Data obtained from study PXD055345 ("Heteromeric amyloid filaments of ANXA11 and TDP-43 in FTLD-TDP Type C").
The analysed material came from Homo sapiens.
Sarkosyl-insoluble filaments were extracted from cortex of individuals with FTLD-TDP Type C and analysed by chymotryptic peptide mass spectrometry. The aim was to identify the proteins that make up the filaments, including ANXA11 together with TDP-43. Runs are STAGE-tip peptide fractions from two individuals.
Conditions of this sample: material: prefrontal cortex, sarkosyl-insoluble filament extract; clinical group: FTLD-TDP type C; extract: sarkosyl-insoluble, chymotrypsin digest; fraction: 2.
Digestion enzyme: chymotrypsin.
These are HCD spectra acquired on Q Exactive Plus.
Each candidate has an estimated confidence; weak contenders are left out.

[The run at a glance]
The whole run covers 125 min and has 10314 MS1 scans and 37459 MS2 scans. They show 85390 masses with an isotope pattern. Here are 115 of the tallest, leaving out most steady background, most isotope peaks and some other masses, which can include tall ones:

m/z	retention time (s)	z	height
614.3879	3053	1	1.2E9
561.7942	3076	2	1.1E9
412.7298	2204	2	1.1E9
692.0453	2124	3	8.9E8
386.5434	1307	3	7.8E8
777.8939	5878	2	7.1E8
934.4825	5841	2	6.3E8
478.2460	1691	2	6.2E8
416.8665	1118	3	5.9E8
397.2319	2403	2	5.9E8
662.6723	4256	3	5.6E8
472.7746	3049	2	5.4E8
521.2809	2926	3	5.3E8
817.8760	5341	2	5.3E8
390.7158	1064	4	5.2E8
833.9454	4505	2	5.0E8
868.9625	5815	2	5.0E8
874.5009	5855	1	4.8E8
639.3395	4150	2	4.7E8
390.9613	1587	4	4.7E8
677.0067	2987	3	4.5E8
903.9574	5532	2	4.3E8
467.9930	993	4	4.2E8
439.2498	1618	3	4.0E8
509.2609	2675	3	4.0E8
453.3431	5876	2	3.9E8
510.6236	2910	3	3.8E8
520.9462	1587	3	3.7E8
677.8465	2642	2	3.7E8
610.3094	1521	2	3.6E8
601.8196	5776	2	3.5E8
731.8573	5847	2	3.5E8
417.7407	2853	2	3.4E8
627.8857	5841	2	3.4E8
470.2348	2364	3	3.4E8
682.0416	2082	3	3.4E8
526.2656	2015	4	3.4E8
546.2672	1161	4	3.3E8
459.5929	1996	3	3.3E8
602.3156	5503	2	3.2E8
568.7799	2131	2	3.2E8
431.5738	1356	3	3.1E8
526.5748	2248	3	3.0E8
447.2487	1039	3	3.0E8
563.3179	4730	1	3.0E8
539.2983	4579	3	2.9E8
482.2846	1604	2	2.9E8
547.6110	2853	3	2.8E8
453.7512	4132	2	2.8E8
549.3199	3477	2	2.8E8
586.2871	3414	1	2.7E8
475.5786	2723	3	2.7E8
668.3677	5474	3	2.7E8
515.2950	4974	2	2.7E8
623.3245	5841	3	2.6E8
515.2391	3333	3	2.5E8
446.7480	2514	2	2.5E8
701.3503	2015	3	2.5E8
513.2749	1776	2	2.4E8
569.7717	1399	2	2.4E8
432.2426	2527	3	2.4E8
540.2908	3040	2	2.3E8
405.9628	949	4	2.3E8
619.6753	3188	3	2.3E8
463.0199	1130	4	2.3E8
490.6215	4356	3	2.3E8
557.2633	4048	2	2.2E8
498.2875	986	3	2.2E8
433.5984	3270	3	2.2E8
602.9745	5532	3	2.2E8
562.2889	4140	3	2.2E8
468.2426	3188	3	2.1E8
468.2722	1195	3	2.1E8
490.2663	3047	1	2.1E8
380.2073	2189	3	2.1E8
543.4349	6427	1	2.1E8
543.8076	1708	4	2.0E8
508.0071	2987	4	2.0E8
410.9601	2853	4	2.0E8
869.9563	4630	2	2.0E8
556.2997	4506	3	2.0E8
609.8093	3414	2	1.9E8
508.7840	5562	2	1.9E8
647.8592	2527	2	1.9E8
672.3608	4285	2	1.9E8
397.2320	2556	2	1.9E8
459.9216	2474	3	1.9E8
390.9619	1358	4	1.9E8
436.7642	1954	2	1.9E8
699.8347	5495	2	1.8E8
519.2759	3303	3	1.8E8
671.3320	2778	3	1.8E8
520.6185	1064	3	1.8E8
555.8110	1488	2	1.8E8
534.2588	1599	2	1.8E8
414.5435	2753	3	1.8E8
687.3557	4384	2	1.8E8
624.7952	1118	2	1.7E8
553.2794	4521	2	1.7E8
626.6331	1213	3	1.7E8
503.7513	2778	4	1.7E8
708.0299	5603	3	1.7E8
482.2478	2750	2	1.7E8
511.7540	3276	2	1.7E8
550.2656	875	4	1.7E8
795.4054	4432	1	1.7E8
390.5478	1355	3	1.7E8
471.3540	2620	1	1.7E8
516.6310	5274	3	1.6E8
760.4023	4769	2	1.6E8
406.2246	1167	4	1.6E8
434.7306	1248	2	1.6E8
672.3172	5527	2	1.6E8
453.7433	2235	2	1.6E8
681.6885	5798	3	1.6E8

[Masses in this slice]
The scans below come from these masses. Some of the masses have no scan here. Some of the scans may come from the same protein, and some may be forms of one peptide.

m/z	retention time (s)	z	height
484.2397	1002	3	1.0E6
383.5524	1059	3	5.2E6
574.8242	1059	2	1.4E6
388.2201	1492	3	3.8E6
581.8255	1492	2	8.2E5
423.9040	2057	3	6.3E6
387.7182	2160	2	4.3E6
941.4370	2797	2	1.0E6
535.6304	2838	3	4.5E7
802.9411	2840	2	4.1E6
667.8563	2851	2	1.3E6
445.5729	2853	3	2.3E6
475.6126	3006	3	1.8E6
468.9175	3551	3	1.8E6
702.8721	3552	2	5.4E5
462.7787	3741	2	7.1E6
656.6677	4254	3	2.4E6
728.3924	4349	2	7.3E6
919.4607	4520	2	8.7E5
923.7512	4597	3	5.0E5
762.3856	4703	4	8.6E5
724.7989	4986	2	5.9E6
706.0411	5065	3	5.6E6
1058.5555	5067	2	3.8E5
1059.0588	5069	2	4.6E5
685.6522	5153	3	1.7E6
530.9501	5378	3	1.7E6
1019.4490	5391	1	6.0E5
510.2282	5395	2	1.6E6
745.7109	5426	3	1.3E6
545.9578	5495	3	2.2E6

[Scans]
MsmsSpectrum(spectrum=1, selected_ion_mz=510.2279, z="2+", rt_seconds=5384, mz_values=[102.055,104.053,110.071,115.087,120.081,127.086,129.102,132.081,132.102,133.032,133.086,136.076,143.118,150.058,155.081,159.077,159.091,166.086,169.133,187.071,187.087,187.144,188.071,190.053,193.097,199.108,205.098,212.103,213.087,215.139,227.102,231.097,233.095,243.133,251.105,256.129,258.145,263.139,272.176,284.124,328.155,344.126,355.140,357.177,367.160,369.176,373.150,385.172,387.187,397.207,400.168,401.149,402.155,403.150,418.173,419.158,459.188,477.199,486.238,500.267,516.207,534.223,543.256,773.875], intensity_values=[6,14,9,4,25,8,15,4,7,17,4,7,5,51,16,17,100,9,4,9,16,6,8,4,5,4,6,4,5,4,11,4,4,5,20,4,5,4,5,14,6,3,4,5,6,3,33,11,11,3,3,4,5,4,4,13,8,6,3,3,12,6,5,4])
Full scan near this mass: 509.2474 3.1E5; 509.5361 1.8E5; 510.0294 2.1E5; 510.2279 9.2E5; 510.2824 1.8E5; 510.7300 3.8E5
Likeliest peptide: DAWIGPETM [high, 99%]
Protein: Voltage-gated monoatomic cation channel TMEM109 (TMEM109, Q9BVC6)
Explained peaks: 102.055 immonium E, 104.053 immonium M, 127.086 internal-GP-28, 150.058 y1, 155.081 internal-GP, 159.077 a2, 159.091 immonium W, 187.071 b2, 199.108 internal-PE-28, 213.087 internal-ET-18, 227.102 internal-PE, 231.097 internal-ET, 233.095 y2-18, 251.105 y2, 284.124 internal-GPE, 355.140 b3-18, 373.150 b3, 385.172 internal-GPET, 397.207 internal-IGPE, 459.188 y4-18, 477.199 y4, 486.238 b4, 516.207 y5-18, 534.223 y5, 543.256 b5

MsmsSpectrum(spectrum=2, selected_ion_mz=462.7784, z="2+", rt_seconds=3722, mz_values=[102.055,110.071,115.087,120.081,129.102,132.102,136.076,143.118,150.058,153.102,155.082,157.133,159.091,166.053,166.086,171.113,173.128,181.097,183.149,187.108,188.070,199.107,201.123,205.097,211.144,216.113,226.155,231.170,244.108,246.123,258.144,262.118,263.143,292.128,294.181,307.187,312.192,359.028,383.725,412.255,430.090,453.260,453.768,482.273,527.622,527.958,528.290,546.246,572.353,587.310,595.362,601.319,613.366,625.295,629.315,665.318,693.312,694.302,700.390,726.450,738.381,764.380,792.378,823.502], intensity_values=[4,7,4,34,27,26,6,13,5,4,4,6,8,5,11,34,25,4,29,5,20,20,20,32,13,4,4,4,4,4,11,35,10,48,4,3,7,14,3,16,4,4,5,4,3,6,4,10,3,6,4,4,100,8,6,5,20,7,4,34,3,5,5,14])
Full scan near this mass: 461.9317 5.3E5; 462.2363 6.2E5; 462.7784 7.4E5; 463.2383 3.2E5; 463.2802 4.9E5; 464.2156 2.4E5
Likeliest peptide: TPLPREVL [high, 99%]
Protein: Mitochondrial outer membrane protein SLC25A46 (SLC25A46, Q96AG3)
Explained peaks: 102.055 immonium E, 132.102 y1, 171.113 a2, 181.097 b2-18, 199.107 b2, 231.170 y2, 294.181 b3-18, 307.187 y5(2+), 312.192 b3, 412.255 y7(2+), 482.273 internal-PREV, 613.366 y5, 726.450 y6, 823.502 y7

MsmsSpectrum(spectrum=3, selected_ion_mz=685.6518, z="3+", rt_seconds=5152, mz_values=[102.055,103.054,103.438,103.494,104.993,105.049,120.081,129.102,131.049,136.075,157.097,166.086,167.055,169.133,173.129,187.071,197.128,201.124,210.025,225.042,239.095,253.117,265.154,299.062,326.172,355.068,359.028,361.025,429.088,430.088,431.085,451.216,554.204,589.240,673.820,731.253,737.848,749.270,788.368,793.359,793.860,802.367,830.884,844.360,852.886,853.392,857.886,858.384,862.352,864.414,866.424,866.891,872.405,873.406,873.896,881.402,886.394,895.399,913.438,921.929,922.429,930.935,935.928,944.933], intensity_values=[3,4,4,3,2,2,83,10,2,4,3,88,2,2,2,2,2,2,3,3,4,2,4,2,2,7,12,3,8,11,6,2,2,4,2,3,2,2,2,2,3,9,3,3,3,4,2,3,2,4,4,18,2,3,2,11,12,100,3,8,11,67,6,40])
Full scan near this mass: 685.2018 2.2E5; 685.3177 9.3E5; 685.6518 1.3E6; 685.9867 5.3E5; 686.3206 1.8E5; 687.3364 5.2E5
Likeliest peptide: EGMRDC(+57.02)INTIRQEEGVF selected as M+1 [high, 99%]
Protein: Mitochondrial outer membrane protein SLC25A46 (SLC25A46, Q96AG3)
Explained peaks: 102.055 a1, 120.081 immonium F, 129.102 internal-GV-28, 157.097 internal-GV, 166.086 y1, 187.071 b2, 265.154 y2, 451.216 y4, 589.240 b5, 673.820 b11(2+), 731.253 b6-18, 737.848 b12(2+), 749.270 b6, 793.359 b13-18(2+), 793.860 b13-17(2+), 802.367 b13(2+), 857.886 b14-18(2+), 858.384 b14-17(2+), 862.352 b7, 864.414 y7, 866.891 b14(2+), 886.394 b15-18(2+), 895.399 b15(2+), 935.928 b16-18(2+), 944.933 b16(2+)

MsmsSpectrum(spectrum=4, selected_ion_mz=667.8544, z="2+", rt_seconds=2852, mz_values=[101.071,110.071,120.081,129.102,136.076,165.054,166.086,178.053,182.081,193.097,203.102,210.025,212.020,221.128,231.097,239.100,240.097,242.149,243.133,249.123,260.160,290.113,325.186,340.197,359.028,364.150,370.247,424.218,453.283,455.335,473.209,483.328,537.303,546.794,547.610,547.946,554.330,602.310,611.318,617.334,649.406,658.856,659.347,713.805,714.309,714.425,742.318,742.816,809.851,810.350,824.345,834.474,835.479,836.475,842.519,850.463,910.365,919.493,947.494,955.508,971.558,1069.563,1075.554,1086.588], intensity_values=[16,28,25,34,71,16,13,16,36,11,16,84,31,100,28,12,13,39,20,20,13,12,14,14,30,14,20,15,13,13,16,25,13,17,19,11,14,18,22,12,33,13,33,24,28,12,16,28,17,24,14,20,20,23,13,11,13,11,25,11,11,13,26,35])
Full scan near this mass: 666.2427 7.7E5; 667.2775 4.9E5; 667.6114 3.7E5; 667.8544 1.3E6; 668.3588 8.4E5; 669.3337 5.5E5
Likeliest peptide: TFDEKRAVQQL [high, 99%]
Protein: Unconventional myosin-Va (MYO5A, Q9Y4I1)
Explained peaks: 101.071 immonium Q, 120.081 immonium F, 221.128 a2, 242.149 y2-18, 243.133 y2-17, 249.123 b2, 260.160 y2, 364.150 b3, 602.310 b10(2+), 617.334 y10(2+), 658.856 precursor-18(2+), 659.347 precursor-17(2+), 714.425 y6, 842.519 y7, 919.493 a8, 947.494 b8, 971.558 y8, 1069.563 y9-17, 1075.554 b9, 1086.588 y9

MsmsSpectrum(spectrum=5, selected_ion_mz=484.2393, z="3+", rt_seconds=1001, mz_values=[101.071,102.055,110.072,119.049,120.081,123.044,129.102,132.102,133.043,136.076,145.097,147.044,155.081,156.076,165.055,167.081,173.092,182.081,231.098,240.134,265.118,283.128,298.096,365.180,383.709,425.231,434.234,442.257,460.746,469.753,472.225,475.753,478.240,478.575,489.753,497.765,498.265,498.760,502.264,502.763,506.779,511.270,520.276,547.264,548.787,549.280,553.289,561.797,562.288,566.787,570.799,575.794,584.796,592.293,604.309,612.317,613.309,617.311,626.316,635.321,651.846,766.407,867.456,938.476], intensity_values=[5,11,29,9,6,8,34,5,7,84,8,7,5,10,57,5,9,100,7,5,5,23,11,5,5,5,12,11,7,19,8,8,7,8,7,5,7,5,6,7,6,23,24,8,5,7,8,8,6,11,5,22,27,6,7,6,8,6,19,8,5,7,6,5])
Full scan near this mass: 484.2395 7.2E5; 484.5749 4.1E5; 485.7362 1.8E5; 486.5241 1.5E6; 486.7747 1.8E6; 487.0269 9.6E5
Likeliest peptide: C(+57.02)HRKLATATETY [high, 99%]
Protein: Unconventional myosin-Va (MYO5A, Q9Y4I1)
Explained peaks: 102.055 immonium E, 110.072 immonium H, 133.043 a1, 136.076 immonium Y, 145.097 internal-AT-28, 155.081 internal-AT-18, 173.092 internal-AT, 182.081 y1, 231.098 internal-TE, 265.118 y2-18, 283.128 y2, 298.096 b2, 383.709 b6(2+), 425.231 b7-18(2+), 434.234 b7(2+), 460.746 b8-18(2+), 469.753 b8(2+), 478.240 precursor-18(3+), 478.575 precursor-18(3+) 13C, 511.270 b9-18(2+), 520.276 b9(2+), 575.794 b10-18(2+), 584.796 b10(2+), 626.316 b11-18(2+), 635.321 b11(2+), 766.407 b6, 867.456 b7

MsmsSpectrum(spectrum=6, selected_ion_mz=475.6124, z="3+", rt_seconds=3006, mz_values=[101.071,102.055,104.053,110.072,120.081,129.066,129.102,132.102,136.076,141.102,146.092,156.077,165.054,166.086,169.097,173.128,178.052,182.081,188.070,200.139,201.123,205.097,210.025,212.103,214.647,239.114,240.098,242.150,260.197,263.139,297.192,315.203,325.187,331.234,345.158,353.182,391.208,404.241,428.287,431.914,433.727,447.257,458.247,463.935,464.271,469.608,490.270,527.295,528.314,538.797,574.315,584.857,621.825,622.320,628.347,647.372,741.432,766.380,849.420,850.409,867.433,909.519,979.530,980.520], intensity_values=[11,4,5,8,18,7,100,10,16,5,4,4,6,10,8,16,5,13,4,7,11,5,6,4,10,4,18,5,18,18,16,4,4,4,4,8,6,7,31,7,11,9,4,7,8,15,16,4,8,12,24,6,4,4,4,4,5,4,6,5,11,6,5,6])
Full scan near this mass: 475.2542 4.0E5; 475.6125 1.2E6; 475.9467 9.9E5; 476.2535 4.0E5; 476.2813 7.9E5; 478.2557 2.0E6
Likeliest peptide: QQLQRETIPAKL [high, 99%]
Protein: Sulfiredoxin-1 (SRXN1, Q9BYN0)
Explained peaks: 101.071 a1, 102.055 immonium E, 132.102 y1, 214.647 y4(2+), 239.114 b2-18, 240.098 b2-17, 260.197 y2, 297.192 internal-PAK, 331.234 y3, 353.182 b3-17, 428.287 y4, 433.727 b7-18(2+), 469.608 precursor-18(3+), 490.270 b8-18(2+), 527.295 internal-LQRE, 528.314 y9(2+), 538.797 b9-18(2+), 574.315 b10-18(2+), 584.857 y10(2+), 647.372 b11(2+), 766.380 b6-17, 867.433 b7-17, 979.530 b8-18, 980.520 b8-17

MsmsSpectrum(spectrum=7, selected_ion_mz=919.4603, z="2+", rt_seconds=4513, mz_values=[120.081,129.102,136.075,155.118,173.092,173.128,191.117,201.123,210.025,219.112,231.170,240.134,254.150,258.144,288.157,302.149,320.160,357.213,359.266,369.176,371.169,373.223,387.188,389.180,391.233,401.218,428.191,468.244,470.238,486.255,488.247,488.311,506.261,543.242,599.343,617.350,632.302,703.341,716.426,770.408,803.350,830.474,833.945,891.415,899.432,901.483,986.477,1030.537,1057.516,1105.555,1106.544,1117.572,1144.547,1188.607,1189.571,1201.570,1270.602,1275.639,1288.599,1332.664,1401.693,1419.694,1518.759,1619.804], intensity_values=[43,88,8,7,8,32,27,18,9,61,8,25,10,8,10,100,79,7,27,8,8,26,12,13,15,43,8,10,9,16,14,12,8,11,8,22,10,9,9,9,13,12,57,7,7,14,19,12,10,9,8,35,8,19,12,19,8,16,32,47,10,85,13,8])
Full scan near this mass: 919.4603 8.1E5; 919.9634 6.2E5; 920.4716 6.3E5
Likeliest peptide: FATVSGSASEANVEEKVL [high, 99%]
Protein: Unconventional myosin-Va (MYO5A, Q9Y4I1)
Explained peaks: 120.081 immonium F, 173.092 internal-AT, 173.128 internal-TV-28, 191.117 a2, 201.123 internal-TV, 219.112 b2, 231.170 y2, 240.134 internal-EK-18, 258.144 internal-EK, 288.157 internal-TVS, 302.149 b3-18, 320.160 b3, 357.213 internal-EKV, 359.266 y3, 369.176 internal-EEK-18, 387.188 internal-EEK, 401.218 b4-18, 486.255 internal-VEEK, 488.247 b5-18, 488.311 y4, 506.261 b5, 599.343 y5-18, 617.350 y5, 632.302 b7-18, 703.341 b8-18, 716.426 y6, 1030.537 y9, 1117.572 y10, 1188.607 y11, 1275.639 y12, 1332.664 y13, 1401.693 y14-18, 1419.694 y14, 1518.759 y15, 1619.804 y16

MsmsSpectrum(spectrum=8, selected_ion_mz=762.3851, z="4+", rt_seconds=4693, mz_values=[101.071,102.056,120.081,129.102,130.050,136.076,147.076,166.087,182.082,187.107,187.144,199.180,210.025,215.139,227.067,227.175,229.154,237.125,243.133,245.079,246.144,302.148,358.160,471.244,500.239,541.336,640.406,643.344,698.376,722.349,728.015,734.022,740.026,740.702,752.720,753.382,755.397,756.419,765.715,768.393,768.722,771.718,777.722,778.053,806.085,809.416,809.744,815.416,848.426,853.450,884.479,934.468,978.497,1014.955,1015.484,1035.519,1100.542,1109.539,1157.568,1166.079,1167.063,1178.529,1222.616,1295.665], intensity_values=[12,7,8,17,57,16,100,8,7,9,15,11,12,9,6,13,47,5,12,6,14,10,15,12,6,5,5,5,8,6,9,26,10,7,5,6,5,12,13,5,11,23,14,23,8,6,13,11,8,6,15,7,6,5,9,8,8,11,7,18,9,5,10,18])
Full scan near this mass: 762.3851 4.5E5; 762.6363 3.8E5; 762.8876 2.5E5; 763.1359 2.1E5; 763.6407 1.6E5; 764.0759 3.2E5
Likeliest peptide: VSQKEAIQPKDDKNTMTDSTILLEDVQ [fairly high, 90%]
Protein: Unconventional myosin-Va (MYO5A, Q9Y4I1)
Explained peaks: 101.071 immonium Q, 102.056 immonium E, 130.050 y1-17, 147.076 y1, 187.107 b2, 246.144 y2, 358.160 internal-LED, 471.244 internal-LLED, 643.344 b6, 698.376 y6-18, 740.026 b20(3+), 756.419 b7, 777.722 b21(3+), 778.053 b21(3+) 13C, 815.416 b22(3+), 884.479 b8, 934.468 b25(3+), 1015.484 b18(2+), 1100.542 b20-18(2+), 1109.539 b20(2+), 1157.568 b21-17(2+), 1166.079 b21(2+), 1222.616 b22(2+)

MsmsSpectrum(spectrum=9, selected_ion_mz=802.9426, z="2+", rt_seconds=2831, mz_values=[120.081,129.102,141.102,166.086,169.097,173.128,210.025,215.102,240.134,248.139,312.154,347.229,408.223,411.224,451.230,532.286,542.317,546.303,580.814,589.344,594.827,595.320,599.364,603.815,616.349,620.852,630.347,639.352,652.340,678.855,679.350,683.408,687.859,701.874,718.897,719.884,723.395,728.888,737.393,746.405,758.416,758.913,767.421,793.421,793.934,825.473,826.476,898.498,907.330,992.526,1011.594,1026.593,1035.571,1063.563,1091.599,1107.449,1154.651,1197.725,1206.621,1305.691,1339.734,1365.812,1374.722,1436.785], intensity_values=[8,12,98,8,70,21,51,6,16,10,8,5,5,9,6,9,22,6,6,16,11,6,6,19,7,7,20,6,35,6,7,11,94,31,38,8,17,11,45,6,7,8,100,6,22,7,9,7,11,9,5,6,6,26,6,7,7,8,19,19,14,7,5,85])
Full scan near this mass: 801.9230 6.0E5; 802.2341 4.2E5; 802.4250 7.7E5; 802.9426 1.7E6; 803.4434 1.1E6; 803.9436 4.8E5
Likeliest peptide: APPGQQKREAPVDVL [high, 99%]
Protein: Voltage-gated monoatomic cation channel TMEM109 (TMEM109, Q9BVC6)
Explained peaks: 141.102 a2, 169.097 b2, 215.102 internal-VD, 248.139 b3-18, 312.154 internal-PVD, 411.224 internal-PVDV, 451.230 b5, 532.286 b10(2+), 542.317 y5, 580.814 b11(2+), 630.347 b12(2+), 678.855 b13-18(2+), 679.350 b13-17(2+), 687.859 b13(2+), 718.897 y13(2+), 737.393 b14(2+), 758.416 y14-18(2+), 758.913 y14-17(2+), 767.421 y14(2+), 793.934 precursor-18(2+), 898.498 y8, 992.526 b9, 1026.593 y9, 1035.571 a10, 1063.563 b10, 1154.651 y10, 1339.734 y12, 1374.722 b13, 1436.785 y13

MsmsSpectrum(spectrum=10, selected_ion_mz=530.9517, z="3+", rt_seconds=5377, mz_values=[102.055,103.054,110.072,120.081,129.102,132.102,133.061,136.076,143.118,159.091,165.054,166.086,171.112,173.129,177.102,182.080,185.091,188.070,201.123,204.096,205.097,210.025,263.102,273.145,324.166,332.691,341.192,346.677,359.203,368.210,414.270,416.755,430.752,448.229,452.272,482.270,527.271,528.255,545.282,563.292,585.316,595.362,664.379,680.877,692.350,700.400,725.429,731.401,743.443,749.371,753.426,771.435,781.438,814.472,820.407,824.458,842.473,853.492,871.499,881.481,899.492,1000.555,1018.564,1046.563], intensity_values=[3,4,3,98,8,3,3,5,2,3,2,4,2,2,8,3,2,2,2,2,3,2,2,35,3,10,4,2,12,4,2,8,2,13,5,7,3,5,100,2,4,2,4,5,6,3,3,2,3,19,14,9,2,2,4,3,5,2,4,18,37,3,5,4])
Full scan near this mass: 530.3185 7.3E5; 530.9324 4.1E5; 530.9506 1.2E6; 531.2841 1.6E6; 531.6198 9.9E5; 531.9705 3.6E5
Likeliest peptide: ETIRISAAGFPSRW [high, 99%]
Protein: Unconventional myosin-Va (MYO5A, Q9Y4I1)
Explained peaks: 102.055 a1, 120.081 immonium F, 159.091 immonium W, 173.129 internal-IS-28, 185.091 internal-PS, 201.123 internal-IS, 205.097 y1, 273.145 y4(2+), 341.192 internal-PSR, 346.677 y5(2+), 448.229 y3, 482.270 b4-18, 527.271 y4-18, 528.255 y4-17, 545.282 y4, 680.877 y12(2+), 692.350 y5, 700.400 b6, 731.401 y13(2+), 743.443 a7, 749.371 y6, 753.426 b7-18, 771.435 b7, 814.472 a8, 820.407 y7, 824.458 b8-18, 842.473 b8, 871.499 a9, 881.481 b9-18, 899.492 b9, 1018.564 a10, 1046.563 b10

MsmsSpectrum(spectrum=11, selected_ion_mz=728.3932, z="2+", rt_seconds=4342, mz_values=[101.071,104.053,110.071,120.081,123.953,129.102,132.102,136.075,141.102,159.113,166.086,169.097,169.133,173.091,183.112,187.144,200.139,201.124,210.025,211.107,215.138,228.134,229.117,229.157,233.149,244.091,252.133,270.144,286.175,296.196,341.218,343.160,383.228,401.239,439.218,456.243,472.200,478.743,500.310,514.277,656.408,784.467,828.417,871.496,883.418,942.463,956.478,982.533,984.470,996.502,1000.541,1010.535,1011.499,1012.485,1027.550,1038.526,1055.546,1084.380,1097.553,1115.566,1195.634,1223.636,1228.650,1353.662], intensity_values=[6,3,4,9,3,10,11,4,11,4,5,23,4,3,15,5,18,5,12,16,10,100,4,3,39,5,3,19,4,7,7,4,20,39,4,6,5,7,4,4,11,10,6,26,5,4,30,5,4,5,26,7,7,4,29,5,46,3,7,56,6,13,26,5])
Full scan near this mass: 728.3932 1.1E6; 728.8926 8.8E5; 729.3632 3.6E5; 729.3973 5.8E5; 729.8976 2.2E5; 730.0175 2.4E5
Likeliest peptide: LNIDESQRVPATL [high, 99%]
Protein: Rho GTPase-activating protein 1 (ARHGAP1, Q07960)
Explained peaks: 101.071 immonium Q, 132.102 y1, 141.102 internal-PA-28, 169.097 internal-PA, 173.091 internal-AT, 200.139 a2, 201.124 internal-ID-28, 211.107 b2-17, 215.138 y2-18, 228.134 b2, 229.117 internal-ID, 233.149 y2, 252.133 internal-PAT-18, 270.144 internal-PAT, 286.175 y3-18, 341.218 b3, 343.160 internal-NID, 383.228 y4-18, 401.239 y4, 439.218 b4-17, 456.243 b4, 472.200 internal-NIDE, 478.743 b8(2+), 500.310 y5, 656.408 y6, 784.467 y7, 871.496 y8, 956.478 b8, 982.533 y9-18, 1000.541 y9, 1027.550 a9, 1038.526 b9-17, 1055.546 b9, 1097.553 y10-18, 1115.566 y10, 1195.634 a11, 1223.636 b11, 1228.650 y11

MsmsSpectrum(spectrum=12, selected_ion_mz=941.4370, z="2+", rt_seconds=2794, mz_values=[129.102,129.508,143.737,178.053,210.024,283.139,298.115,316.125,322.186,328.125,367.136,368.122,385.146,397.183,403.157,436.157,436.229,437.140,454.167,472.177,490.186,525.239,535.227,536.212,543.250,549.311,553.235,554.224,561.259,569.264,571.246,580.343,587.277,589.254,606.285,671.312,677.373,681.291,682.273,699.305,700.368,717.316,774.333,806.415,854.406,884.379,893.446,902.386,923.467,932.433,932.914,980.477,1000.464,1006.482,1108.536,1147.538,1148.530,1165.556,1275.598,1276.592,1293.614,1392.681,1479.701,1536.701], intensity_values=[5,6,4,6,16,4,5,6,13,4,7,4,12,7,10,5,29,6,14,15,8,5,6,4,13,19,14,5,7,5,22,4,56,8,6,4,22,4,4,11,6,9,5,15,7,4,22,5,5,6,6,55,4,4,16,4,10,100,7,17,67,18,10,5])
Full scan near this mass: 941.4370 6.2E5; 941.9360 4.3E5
Likeliest peptide: SSGGGGSVQGQSSEQLNRF [high, 99%]
Protein: Mitochondrial outer membrane protein SLC25A46 (SLC25A46, Q96AG3)
Explained peaks: 322.186 y2, 328.125 b5-18, 385.146 b6-18, 403.157 b6, 436.229 y3, 472.177 b7-18, 490.186 b7, 549.311 y4, 561.259 a8, 571.246 b8-18, 589.254 b8, 677.373 y5, 699.305 b9-18, 717.316 b9, 774.333 b10, 806.415 y6, 854.406 y17(2+), 884.379 b11-18, 893.446 y7, 902.386 b11, 932.433 precursor-18(2+), 932.914 precursor-17(2+), 980.477 y8, 1108.536 y9, 1147.538 y10-18, 1148.530 y10-17, 1165.556 y10, 1275.598 y11-18, 1276.592 y11-17, 1293.614 y11, 1392.681 y12, 1479.701 y13

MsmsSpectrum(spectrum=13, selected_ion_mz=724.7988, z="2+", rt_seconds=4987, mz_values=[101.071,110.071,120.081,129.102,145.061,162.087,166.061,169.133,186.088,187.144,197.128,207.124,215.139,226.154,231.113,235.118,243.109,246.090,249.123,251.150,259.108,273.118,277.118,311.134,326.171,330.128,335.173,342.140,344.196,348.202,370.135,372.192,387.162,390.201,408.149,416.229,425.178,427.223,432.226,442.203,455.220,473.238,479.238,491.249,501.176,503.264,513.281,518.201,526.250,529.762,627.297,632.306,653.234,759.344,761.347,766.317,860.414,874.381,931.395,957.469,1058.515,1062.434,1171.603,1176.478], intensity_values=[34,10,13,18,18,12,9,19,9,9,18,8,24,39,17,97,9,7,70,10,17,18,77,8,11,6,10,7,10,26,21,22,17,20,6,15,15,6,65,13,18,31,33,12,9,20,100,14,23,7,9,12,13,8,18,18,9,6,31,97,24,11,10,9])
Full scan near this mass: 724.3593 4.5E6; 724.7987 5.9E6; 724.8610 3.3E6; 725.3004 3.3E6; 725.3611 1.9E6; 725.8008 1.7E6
Likeliest peptide: SGQNMGDMDPHIF [high, 99%]
Protein: Unconventional myosin-Va (MYO5A, Q9Y4I1) (or a close relative)
Explained peaks: 101.071 immonium Q, 110.071 immonium H, 120.081 immonium F, 145.061 b2, 273.118 b3, 348.202 internal-PHI, 370.135 b4-17, 387.162 b4, 416.229 y3, 501.176 b5-17, 513.281 y4, 518.201 b5, 759.344 y6, 874.381 y7, 931.395 y8, 1062.434 y9, 1176.478 y10

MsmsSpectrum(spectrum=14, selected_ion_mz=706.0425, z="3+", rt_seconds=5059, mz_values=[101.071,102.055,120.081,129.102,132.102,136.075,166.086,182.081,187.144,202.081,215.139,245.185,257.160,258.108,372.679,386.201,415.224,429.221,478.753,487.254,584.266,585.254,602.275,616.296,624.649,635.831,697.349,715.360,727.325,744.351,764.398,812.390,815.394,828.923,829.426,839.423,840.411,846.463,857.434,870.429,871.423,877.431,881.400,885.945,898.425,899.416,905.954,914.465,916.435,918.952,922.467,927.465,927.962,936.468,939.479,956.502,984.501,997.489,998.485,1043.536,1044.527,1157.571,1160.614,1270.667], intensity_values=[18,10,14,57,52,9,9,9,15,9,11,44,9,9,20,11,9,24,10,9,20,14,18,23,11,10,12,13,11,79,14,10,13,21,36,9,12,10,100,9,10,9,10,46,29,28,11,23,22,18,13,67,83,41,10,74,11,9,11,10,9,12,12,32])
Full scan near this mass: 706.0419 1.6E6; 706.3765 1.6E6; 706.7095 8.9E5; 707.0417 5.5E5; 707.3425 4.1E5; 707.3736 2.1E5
Likeliest peptide: KQETEQLVSNLKEENTLL [high, 99%]
Protein: Unconventional myosin-Va (MYO5A, Q9Y4I1)
Explained peaks: 101.071 immonium Q, 102.055 immonium E, 120.081 b2-18(2+), 132.102 y1, 187.144 internal-TL-28, 202.081 internal-SN, 215.139 internal-TL, 245.185 y2, 257.160 b2, 258.108 internal-QE, 372.679 b6(2+), 386.201 b3, 429.221 b7(2+), 478.753 b8(2+), 487.254 b4, 616.296 b5, 635.831 b11(2+), 727.325 b6-17, 744.351 b6, 764.398 b13(2+), 828.923 b14(2+), 829.426 y7-17, 839.423 b7-18, 840.411 b7-17, 846.463 y7, 857.434 b7, 877.431 b15-17(2+), 885.945 b15(2+), 927.465 b16-18(2+), 927.962 b16-17(2+), 936.468 b16(2+), 939.479 b8-17, 956.502 b8, 984.501 b17-17(2+), 1043.536 b9, 1157.571 b10, 1160.614 y10, 1270.667 b11

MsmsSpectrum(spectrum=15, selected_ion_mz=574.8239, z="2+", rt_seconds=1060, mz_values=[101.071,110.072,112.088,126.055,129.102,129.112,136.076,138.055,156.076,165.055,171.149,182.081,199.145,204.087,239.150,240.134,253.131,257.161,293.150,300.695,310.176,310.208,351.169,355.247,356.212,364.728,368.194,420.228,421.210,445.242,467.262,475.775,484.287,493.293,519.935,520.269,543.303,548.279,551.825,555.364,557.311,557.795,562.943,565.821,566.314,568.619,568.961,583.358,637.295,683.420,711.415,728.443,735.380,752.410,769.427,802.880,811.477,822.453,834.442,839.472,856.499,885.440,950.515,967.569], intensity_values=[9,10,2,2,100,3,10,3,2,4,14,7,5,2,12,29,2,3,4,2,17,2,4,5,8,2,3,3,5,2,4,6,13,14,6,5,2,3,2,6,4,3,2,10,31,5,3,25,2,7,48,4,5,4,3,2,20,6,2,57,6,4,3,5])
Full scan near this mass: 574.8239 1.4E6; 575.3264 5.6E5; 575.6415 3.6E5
Likeliest peptide: VVREVQQKY [high, 99%]
Protein: Rho GTPase-activating protein 1 (ARHGAP1, Q07960)
Explained peaks: 101.071 immonium Q, 112.088 immonium R-17, 129.112 immonium R, 136.076 immonium Y, 171.149 a2, 182.081 y1, 199.145 b2, 257.161 internal-QK, 293.150 y2-17, 310.176 y2, 355.247 b3, 356.212 b6(2+), 421.210 y3-17, 467.262 b4-17, 475.775 b8-17(2+), 484.287 b4, 555.364 a5, 565.821 precursor-18(2+), 566.314 precursor-17(2+), 583.358 b5, 683.420 a6, 711.415 b6, 811.477 a7, 822.453 b7-17, 839.472 b7, 950.515 y7, 967.569 b8

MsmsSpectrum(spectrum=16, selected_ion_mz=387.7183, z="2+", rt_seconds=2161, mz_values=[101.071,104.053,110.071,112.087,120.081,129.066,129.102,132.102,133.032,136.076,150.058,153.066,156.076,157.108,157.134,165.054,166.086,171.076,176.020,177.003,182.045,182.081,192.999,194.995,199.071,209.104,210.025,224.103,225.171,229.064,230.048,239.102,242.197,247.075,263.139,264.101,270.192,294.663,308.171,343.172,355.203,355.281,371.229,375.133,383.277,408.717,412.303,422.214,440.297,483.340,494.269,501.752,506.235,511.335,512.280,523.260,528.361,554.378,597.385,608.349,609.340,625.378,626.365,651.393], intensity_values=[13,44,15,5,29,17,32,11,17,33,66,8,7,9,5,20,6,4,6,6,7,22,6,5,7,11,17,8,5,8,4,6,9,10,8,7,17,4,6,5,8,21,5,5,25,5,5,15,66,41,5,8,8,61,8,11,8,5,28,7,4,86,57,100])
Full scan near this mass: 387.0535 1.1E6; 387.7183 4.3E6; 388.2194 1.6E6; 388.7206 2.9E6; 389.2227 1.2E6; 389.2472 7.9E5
Likeliest peptide: RIIGANM [high, 99%]
Protein: Unconventional myosin-Va (MYO5A, Q9Y4I1)
Explained peaks: 104.053 immonium M, 112.087 immonium R-17, 150.058 y1, 242.197 a2, 247.075 y2-17, 264.101 y2, 270.192 b2, 355.281 a3, 375.133 y4-17, 383.277 b3, 412.303 a4, 440.297 b4, 483.340 a5, 511.335 b5, 597.385 a6, 608.349 b6-17, 625.378 b6

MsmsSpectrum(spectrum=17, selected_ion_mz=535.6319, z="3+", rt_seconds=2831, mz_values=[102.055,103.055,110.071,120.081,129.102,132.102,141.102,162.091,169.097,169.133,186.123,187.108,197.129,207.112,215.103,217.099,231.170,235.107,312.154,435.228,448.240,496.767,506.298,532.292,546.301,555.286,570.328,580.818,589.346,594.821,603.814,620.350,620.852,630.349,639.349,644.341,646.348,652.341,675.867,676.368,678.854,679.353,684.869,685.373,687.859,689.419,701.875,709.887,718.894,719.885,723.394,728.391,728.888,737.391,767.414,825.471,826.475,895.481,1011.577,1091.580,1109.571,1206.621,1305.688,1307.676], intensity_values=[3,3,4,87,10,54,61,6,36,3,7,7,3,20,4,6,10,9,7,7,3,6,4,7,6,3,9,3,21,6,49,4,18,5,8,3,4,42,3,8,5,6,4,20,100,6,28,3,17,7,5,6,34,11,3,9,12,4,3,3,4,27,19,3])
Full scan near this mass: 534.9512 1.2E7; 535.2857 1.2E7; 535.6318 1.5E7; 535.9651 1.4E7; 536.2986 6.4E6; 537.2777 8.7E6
Same neutral mass as scan 9, at another charge and at about the same time. Recurring here: that scan's b2, b10(2+), b11(2+), b12(2+), b13(2+), b14(2+), y13(2+) and y14(2+).
Likeliest peptide: APPGQQKREAPVDVL [high, 99%]
Protein: Voltage-gated monoatomic cation channel TMEM109 (TMEM109, Q9BVC6)
Explained peaks: 102.055 immonium E, 132.102 y1, 141.102 a2, 169.097 b2, 169.133 internal-PV-28, 187.108 internal-VD-28, 197.129 internal-PV, 215.103 internal-VD, 231.170 y2, 312.154 internal-PVD, 496.767 b9(2+), 532.292 b10(2+), 580.818 b11(2+), 630.349 b12(2+), 678.854 b13-18(2+), 679.353 b13-17(2+), 687.859 b13(2+), 709.887 y13-18(2+), 718.894 y13(2+), 728.391 b14-18(2+), 728.888 b14-17(2+), 737.391 b14(2+), 767.414 y14(2+)

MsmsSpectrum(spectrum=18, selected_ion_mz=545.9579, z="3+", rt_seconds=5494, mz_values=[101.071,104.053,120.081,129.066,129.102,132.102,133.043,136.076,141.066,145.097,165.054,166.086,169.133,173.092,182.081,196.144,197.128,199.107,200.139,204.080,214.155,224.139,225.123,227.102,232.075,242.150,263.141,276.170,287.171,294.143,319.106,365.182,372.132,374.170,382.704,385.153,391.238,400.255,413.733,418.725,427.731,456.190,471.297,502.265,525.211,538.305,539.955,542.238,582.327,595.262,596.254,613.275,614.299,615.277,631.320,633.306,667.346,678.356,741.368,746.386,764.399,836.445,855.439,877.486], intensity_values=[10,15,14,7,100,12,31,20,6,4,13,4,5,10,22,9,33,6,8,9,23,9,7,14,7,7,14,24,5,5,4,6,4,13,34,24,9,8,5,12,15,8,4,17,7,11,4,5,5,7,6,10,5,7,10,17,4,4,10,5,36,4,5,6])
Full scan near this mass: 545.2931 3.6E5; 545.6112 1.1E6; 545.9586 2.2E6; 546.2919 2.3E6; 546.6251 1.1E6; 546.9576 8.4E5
Likeliest peptide: QLC(+57.02)ASAKLPEFKML [high, 99%]
Protein: Unconventional myosin-Va (MYO5A, Q9Y4I1)
Explained peaks: 101.071 a1, 104.053 immonium M, 120.081 immonium F, 132.102 y1, 133.043 immonium C(cam), 214.155 a2, 224.139 b2-18, 225.123 b2-17, 242.150 b2, 263.141 y2, 287.171 internal-SAK, 319.106 internal-C(+57.02)AS, 374.170 internal-PEF, 382.704 y6(2+), 385.153 b3-17, 391.238 y3, 400.255 internal-SAKL, 427.731 b8-18(2+), 456.190 b4-17, 502.265 internal-PEFK, 538.305 y4, 539.955 precursor-18(3+), 542.238 b5-18, 582.327 y10(2+), 613.275 b6-18, 633.306 internal-PEFKM, 667.346 y5, 678.356 b12-18(2+), 741.368 b7-18, 746.386 y6-18, 764.399 y6, 855.439 b8-17, 877.486 y7

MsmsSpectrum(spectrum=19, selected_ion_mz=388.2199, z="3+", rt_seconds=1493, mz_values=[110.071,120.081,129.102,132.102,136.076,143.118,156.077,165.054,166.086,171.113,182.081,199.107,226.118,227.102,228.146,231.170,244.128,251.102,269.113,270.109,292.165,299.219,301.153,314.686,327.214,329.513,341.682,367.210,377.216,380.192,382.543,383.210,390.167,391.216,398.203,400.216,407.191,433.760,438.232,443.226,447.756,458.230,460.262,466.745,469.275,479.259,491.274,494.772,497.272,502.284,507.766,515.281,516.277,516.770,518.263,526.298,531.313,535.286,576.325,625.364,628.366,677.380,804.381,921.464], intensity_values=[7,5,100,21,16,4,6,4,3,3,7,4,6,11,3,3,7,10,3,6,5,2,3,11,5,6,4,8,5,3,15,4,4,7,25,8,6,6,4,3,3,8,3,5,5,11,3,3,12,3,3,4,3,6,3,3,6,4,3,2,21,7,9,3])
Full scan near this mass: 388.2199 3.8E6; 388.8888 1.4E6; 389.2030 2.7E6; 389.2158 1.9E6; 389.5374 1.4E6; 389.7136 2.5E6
Likeliest peptide: KDYKPGDKVL [high, 99%]
Protein: Unconventional myosin-Va (MYO5A, Q9Y4I1)
Explained peaks: 132.102 y1, 136.076 immonium Y, 226.118 b2-18, 227.102 b2-17, 231.170 y2, 244.128 b2, 270.109 internal-PGD, 314.686 y6(2+), 382.543 precursor-17(3+), 390.167 b3-17, 398.203 internal-KPGD, 400.216 internal-GDKV, 407.191 b3, 458.230 b8-17(2+), 460.262 y8(2+), 466.745 b8(2+), 497.272 internal-PGDKV, 507.766 b9-17(2+), 516.277 b9(2+), 518.263 b4-17, 531.313 y5, 535.286 b4, 628.366 y6, 804.381 b7

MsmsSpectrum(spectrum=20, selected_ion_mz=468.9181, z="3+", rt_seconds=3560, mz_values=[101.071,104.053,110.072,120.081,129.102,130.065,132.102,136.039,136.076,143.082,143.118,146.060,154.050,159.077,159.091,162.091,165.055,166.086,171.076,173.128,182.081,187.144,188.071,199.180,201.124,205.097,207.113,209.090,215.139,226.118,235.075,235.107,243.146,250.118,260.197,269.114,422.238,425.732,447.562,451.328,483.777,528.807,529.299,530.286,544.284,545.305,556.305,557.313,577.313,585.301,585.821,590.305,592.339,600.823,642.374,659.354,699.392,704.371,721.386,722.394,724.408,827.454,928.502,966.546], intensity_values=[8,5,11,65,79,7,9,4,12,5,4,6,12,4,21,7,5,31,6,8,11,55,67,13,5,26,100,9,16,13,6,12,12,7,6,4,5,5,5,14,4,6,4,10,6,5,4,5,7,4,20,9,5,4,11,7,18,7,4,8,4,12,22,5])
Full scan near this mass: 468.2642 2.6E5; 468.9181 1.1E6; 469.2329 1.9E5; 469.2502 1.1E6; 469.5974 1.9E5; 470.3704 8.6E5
Likeliest peptide: SFNKTQGPRALW [high, 99%]
Protein: Mitochondrial outer membrane protein SLC25A46 (SLC25A46, Q96AG3)
Explained peaks: 101.071 immonium Q, 120.081 immonium F, 159.091 immonium W, 205.097 y1, 207.113 a2, 235.107 b2, 528.807 y9(2+), 544.284 b10(2+), 577.313 y10-17(2+), 585.821 y10(2+), 600.823 b11(2+), 642.374 y5, 659.354 y11(2+), 699.392 y6, 827.454 y7, 928.502 y8

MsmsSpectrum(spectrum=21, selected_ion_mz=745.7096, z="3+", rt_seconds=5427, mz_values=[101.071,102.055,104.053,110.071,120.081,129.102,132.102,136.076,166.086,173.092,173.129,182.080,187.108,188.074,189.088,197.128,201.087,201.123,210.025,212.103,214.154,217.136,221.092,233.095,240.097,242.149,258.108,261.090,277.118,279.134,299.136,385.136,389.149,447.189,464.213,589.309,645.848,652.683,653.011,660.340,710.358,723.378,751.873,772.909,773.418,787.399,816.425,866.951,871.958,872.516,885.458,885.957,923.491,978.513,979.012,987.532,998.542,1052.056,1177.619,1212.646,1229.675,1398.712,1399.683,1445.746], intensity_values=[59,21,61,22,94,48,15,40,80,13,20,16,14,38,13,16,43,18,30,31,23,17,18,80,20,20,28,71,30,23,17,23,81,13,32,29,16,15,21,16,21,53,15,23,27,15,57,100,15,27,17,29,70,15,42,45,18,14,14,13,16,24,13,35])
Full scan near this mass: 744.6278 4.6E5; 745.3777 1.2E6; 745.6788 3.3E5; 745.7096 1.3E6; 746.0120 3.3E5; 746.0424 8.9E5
Likeliest peptide: MEQLTSVSEELDVRKEEVL selected as M+1 [high, 99%]
Protein: Unconventional myosin-Va (MYO5A, Q9Y4I1)
Explained peaks: 101.071 immonium Q, 102.055 immonium E, 104.053 immonium M, 132.102 y1, 187.108 internal-SV, 189.088 internal-TS, 214.154 internal-QL-28, 233.095 a2, 240.097 internal-EQ-18, 242.149 internal-QL, 258.108 internal-EQ, 261.090 b2, 389.149 b3, 723.378 y12(2+), 772.909 y13(2+), 773.418 y13(2+) 13C, 816.425 y14(2+), 866.951 y15(2+), 872.516 y7, 923.491 y16(2+), 978.513 y17-18(2+), 979.012 y17-17(2+), 987.532 y8, 1052.056 y18(2+), 1212.646 y10-17, 1229.675 y10, 1445.746 y12

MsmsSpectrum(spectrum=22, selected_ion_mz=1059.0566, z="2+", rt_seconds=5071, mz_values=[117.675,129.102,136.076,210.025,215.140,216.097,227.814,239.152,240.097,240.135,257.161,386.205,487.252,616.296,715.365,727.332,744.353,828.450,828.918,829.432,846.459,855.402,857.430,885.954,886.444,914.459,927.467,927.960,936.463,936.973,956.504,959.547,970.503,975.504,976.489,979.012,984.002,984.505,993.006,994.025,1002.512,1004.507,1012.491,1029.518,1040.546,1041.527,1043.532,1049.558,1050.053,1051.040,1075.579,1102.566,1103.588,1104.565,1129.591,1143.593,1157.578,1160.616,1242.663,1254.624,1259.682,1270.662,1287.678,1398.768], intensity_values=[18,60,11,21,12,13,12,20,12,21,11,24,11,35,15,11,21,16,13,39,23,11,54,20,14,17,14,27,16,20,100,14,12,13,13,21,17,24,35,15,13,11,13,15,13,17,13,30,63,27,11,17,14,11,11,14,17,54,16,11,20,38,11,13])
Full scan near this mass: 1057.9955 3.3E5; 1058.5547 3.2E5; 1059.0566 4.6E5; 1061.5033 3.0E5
Likeliest peptide: KQETEQLVSNLKEENTLL selected as M+1 [high, 99%]
Protein: Unconventional myosin-Va (MYO5A, Q9Y4I1)
Explained peaks: 215.140 internal-TL, 216.097 internal-NT, 239.152 b2-18, 240.135 b2-17, 257.161 b2, 386.205 b3, 487.252 b4, 616.296 b5, 727.332 b6-17, 744.353 b6, 828.450 y7-18, 828.918 b14(2+), 829.432 y7-17, 846.459 y7, 857.430 b7, 885.954 b15(2+), 927.467 b16-18(2+), 927.960 b16-17(2+), 936.463 b16(2+), 956.504 b8, 959.547 y8, 984.002 b17-18(2+), 984.505 b17-17(2+), 993.006 b17(2+), 1043.532 b9, 1049.558 precursor-18(2+), 1050.053 precursor-17(2+), 1129.591 a10, 1143.593 y10-17, 1157.578 b10, 1160.616 y10, 1242.663 y11-17, 1259.682 y11, 1270.662 b11, 1398.768 b12

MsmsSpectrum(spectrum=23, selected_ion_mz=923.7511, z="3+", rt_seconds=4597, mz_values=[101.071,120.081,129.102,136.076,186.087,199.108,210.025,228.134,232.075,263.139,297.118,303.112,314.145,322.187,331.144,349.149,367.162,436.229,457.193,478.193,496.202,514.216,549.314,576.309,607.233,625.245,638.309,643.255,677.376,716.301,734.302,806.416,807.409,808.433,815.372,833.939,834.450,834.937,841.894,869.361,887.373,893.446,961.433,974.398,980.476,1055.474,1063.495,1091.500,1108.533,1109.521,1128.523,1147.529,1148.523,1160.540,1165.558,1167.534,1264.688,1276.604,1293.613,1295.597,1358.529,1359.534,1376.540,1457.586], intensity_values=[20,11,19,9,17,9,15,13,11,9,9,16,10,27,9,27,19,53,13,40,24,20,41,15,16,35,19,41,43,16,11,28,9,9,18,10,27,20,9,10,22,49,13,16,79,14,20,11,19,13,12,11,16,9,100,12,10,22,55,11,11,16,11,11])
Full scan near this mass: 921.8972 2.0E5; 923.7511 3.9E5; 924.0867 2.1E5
Likeliest peptide: EGPTEEPFSSGGGGSVQGQSSEQLNRF selected as M+1 [high, 99%]
Protein: Mitochondrial outer membrane protein SLC25A46 (SLC25A46, Q96AG3)
Explained peaks: 101.071 immonium Q, 120.081 immonium F, 186.087 internal-QG, 199.108 internal-PT, 228.134 internal-VQ, 314.145 internal-QGQ, 322.187 y2, 367.162 b4-18, 436.229 y3, 457.193 internal-PTEE, 496.202 b5-18, 514.216 b5, 549.314 y4, 625.245 b6-18, 638.309 y11-18(2+), 643.255 b6, 677.376 y5, 806.416 y6, 869.361 b8-18, 887.373 b8, 893.446 y7, 974.398 b9, 980.476 y8, 1063.495 y21(2+), 1091.500 y9-17, 1108.533 y9, 1148.523 y10-17, 1165.558 y10, 1293.613 y11

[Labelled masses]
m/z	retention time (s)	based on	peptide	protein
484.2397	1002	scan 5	C(+57.02)HRKLATATETY	MYO5A
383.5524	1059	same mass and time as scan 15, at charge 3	VVREVQQKY	ARHGAP1
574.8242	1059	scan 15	VVREVQQKY	ARHGAP1
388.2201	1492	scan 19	KDYKPGDKVL	MYO5A
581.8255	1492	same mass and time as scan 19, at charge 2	KDYKPGDKVL	MYO5A
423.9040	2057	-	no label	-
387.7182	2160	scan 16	RIIGANM	MYO5A
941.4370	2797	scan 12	SSGGGGSVQGQSSEQLNRF	SLC25A46
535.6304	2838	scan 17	APPGQQKREAPVDVL	TMEM109
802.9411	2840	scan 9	APPGQQKREAPVDVL	TMEM109
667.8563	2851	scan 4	TFDEKRAVQQL	MYO5A
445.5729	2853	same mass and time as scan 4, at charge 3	TFDEKRAVQQL	MYO5A
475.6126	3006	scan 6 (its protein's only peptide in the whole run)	QQLQRETIPAKL	SRXN1 (rests on one peptide)
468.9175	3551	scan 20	SFNKTQGPRALW	SLC25A46
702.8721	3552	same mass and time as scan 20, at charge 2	SFNKTQGPRALW	SLC25A46
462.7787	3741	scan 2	TPLPREVL	SLC25A46
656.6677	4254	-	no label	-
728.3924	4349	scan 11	LNIDESQRVPATL	ARHGAP1
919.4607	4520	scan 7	FATVSGSASEANVEEKVL	MYO5A
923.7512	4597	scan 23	EGPTEEPFSSGGGGSVQGQSSEQLNRF selected as M+1	SLC25A46
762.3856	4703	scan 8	VSQKEAIQPKDDKNTMTDSTILLEDVQ	MYO5A
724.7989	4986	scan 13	SGQNMGDMDPHIF	MYO5A (or a close relative)
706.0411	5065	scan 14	KQETEQLVSNLKEENTLL	MYO5A
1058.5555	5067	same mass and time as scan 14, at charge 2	KQETEQLVSNLKEENTLL	MYO5A
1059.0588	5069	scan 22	KQETEQLVSNLKEENTLL selected as M+1	MYO5A
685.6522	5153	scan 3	EGMRDC(+57.02)INTIRQEEGVF selected as M+1	SLC25A46
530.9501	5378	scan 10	ETIRISAAGFPSRW	MYO5A
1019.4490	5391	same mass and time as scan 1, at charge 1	DAWIGPETM	TMEM109
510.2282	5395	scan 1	DAWIGPETM	TMEM109
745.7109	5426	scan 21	MEQLTSVSEELDVRKEEVL selected as M+1	MYO5A
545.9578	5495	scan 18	QLC(+57.02)ASAKLPEFKML	MYO5A

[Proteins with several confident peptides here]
- Scans 1, 9 and 17: 2 peptides of Voltage-gated monoatomic cation channel TMEM109 (TMEM109, Q9BVC6). These scans cover residues 40-54 and 66-74 of its 243 residues.
- Scans 2, 3, 12, 20 and 23: 5 peptides of Mitochondrial outer membrane protein SLC25A46 (SLC25A46, Q96AG3). These scans cover residues 74-100, 149-160, 184-191 and 367-383 of its 418 residues.
- Scans 4, 5, 7, 8, 10, 13, 14, 16, 18, 19, 21 and 22: 11 peptides of Unconventional myosin-Va (MYO5A, Q9Y4I1). These scans cover residues 29-38, 128-140, 180-197, 233-239, 264-277, 376-387, 671-681, 688-701, 1017-1034, 1249-1267 and 1274-1300 of its 1855 residues. 1 of the peptides could also come from a close relative.
- Scans 11 and 15: 2 peptides of Rho GTPase-activating protein 1 (ARHGAP1, Q07960). These scans cover residues 289-297 and 342-354 of its 439 residues.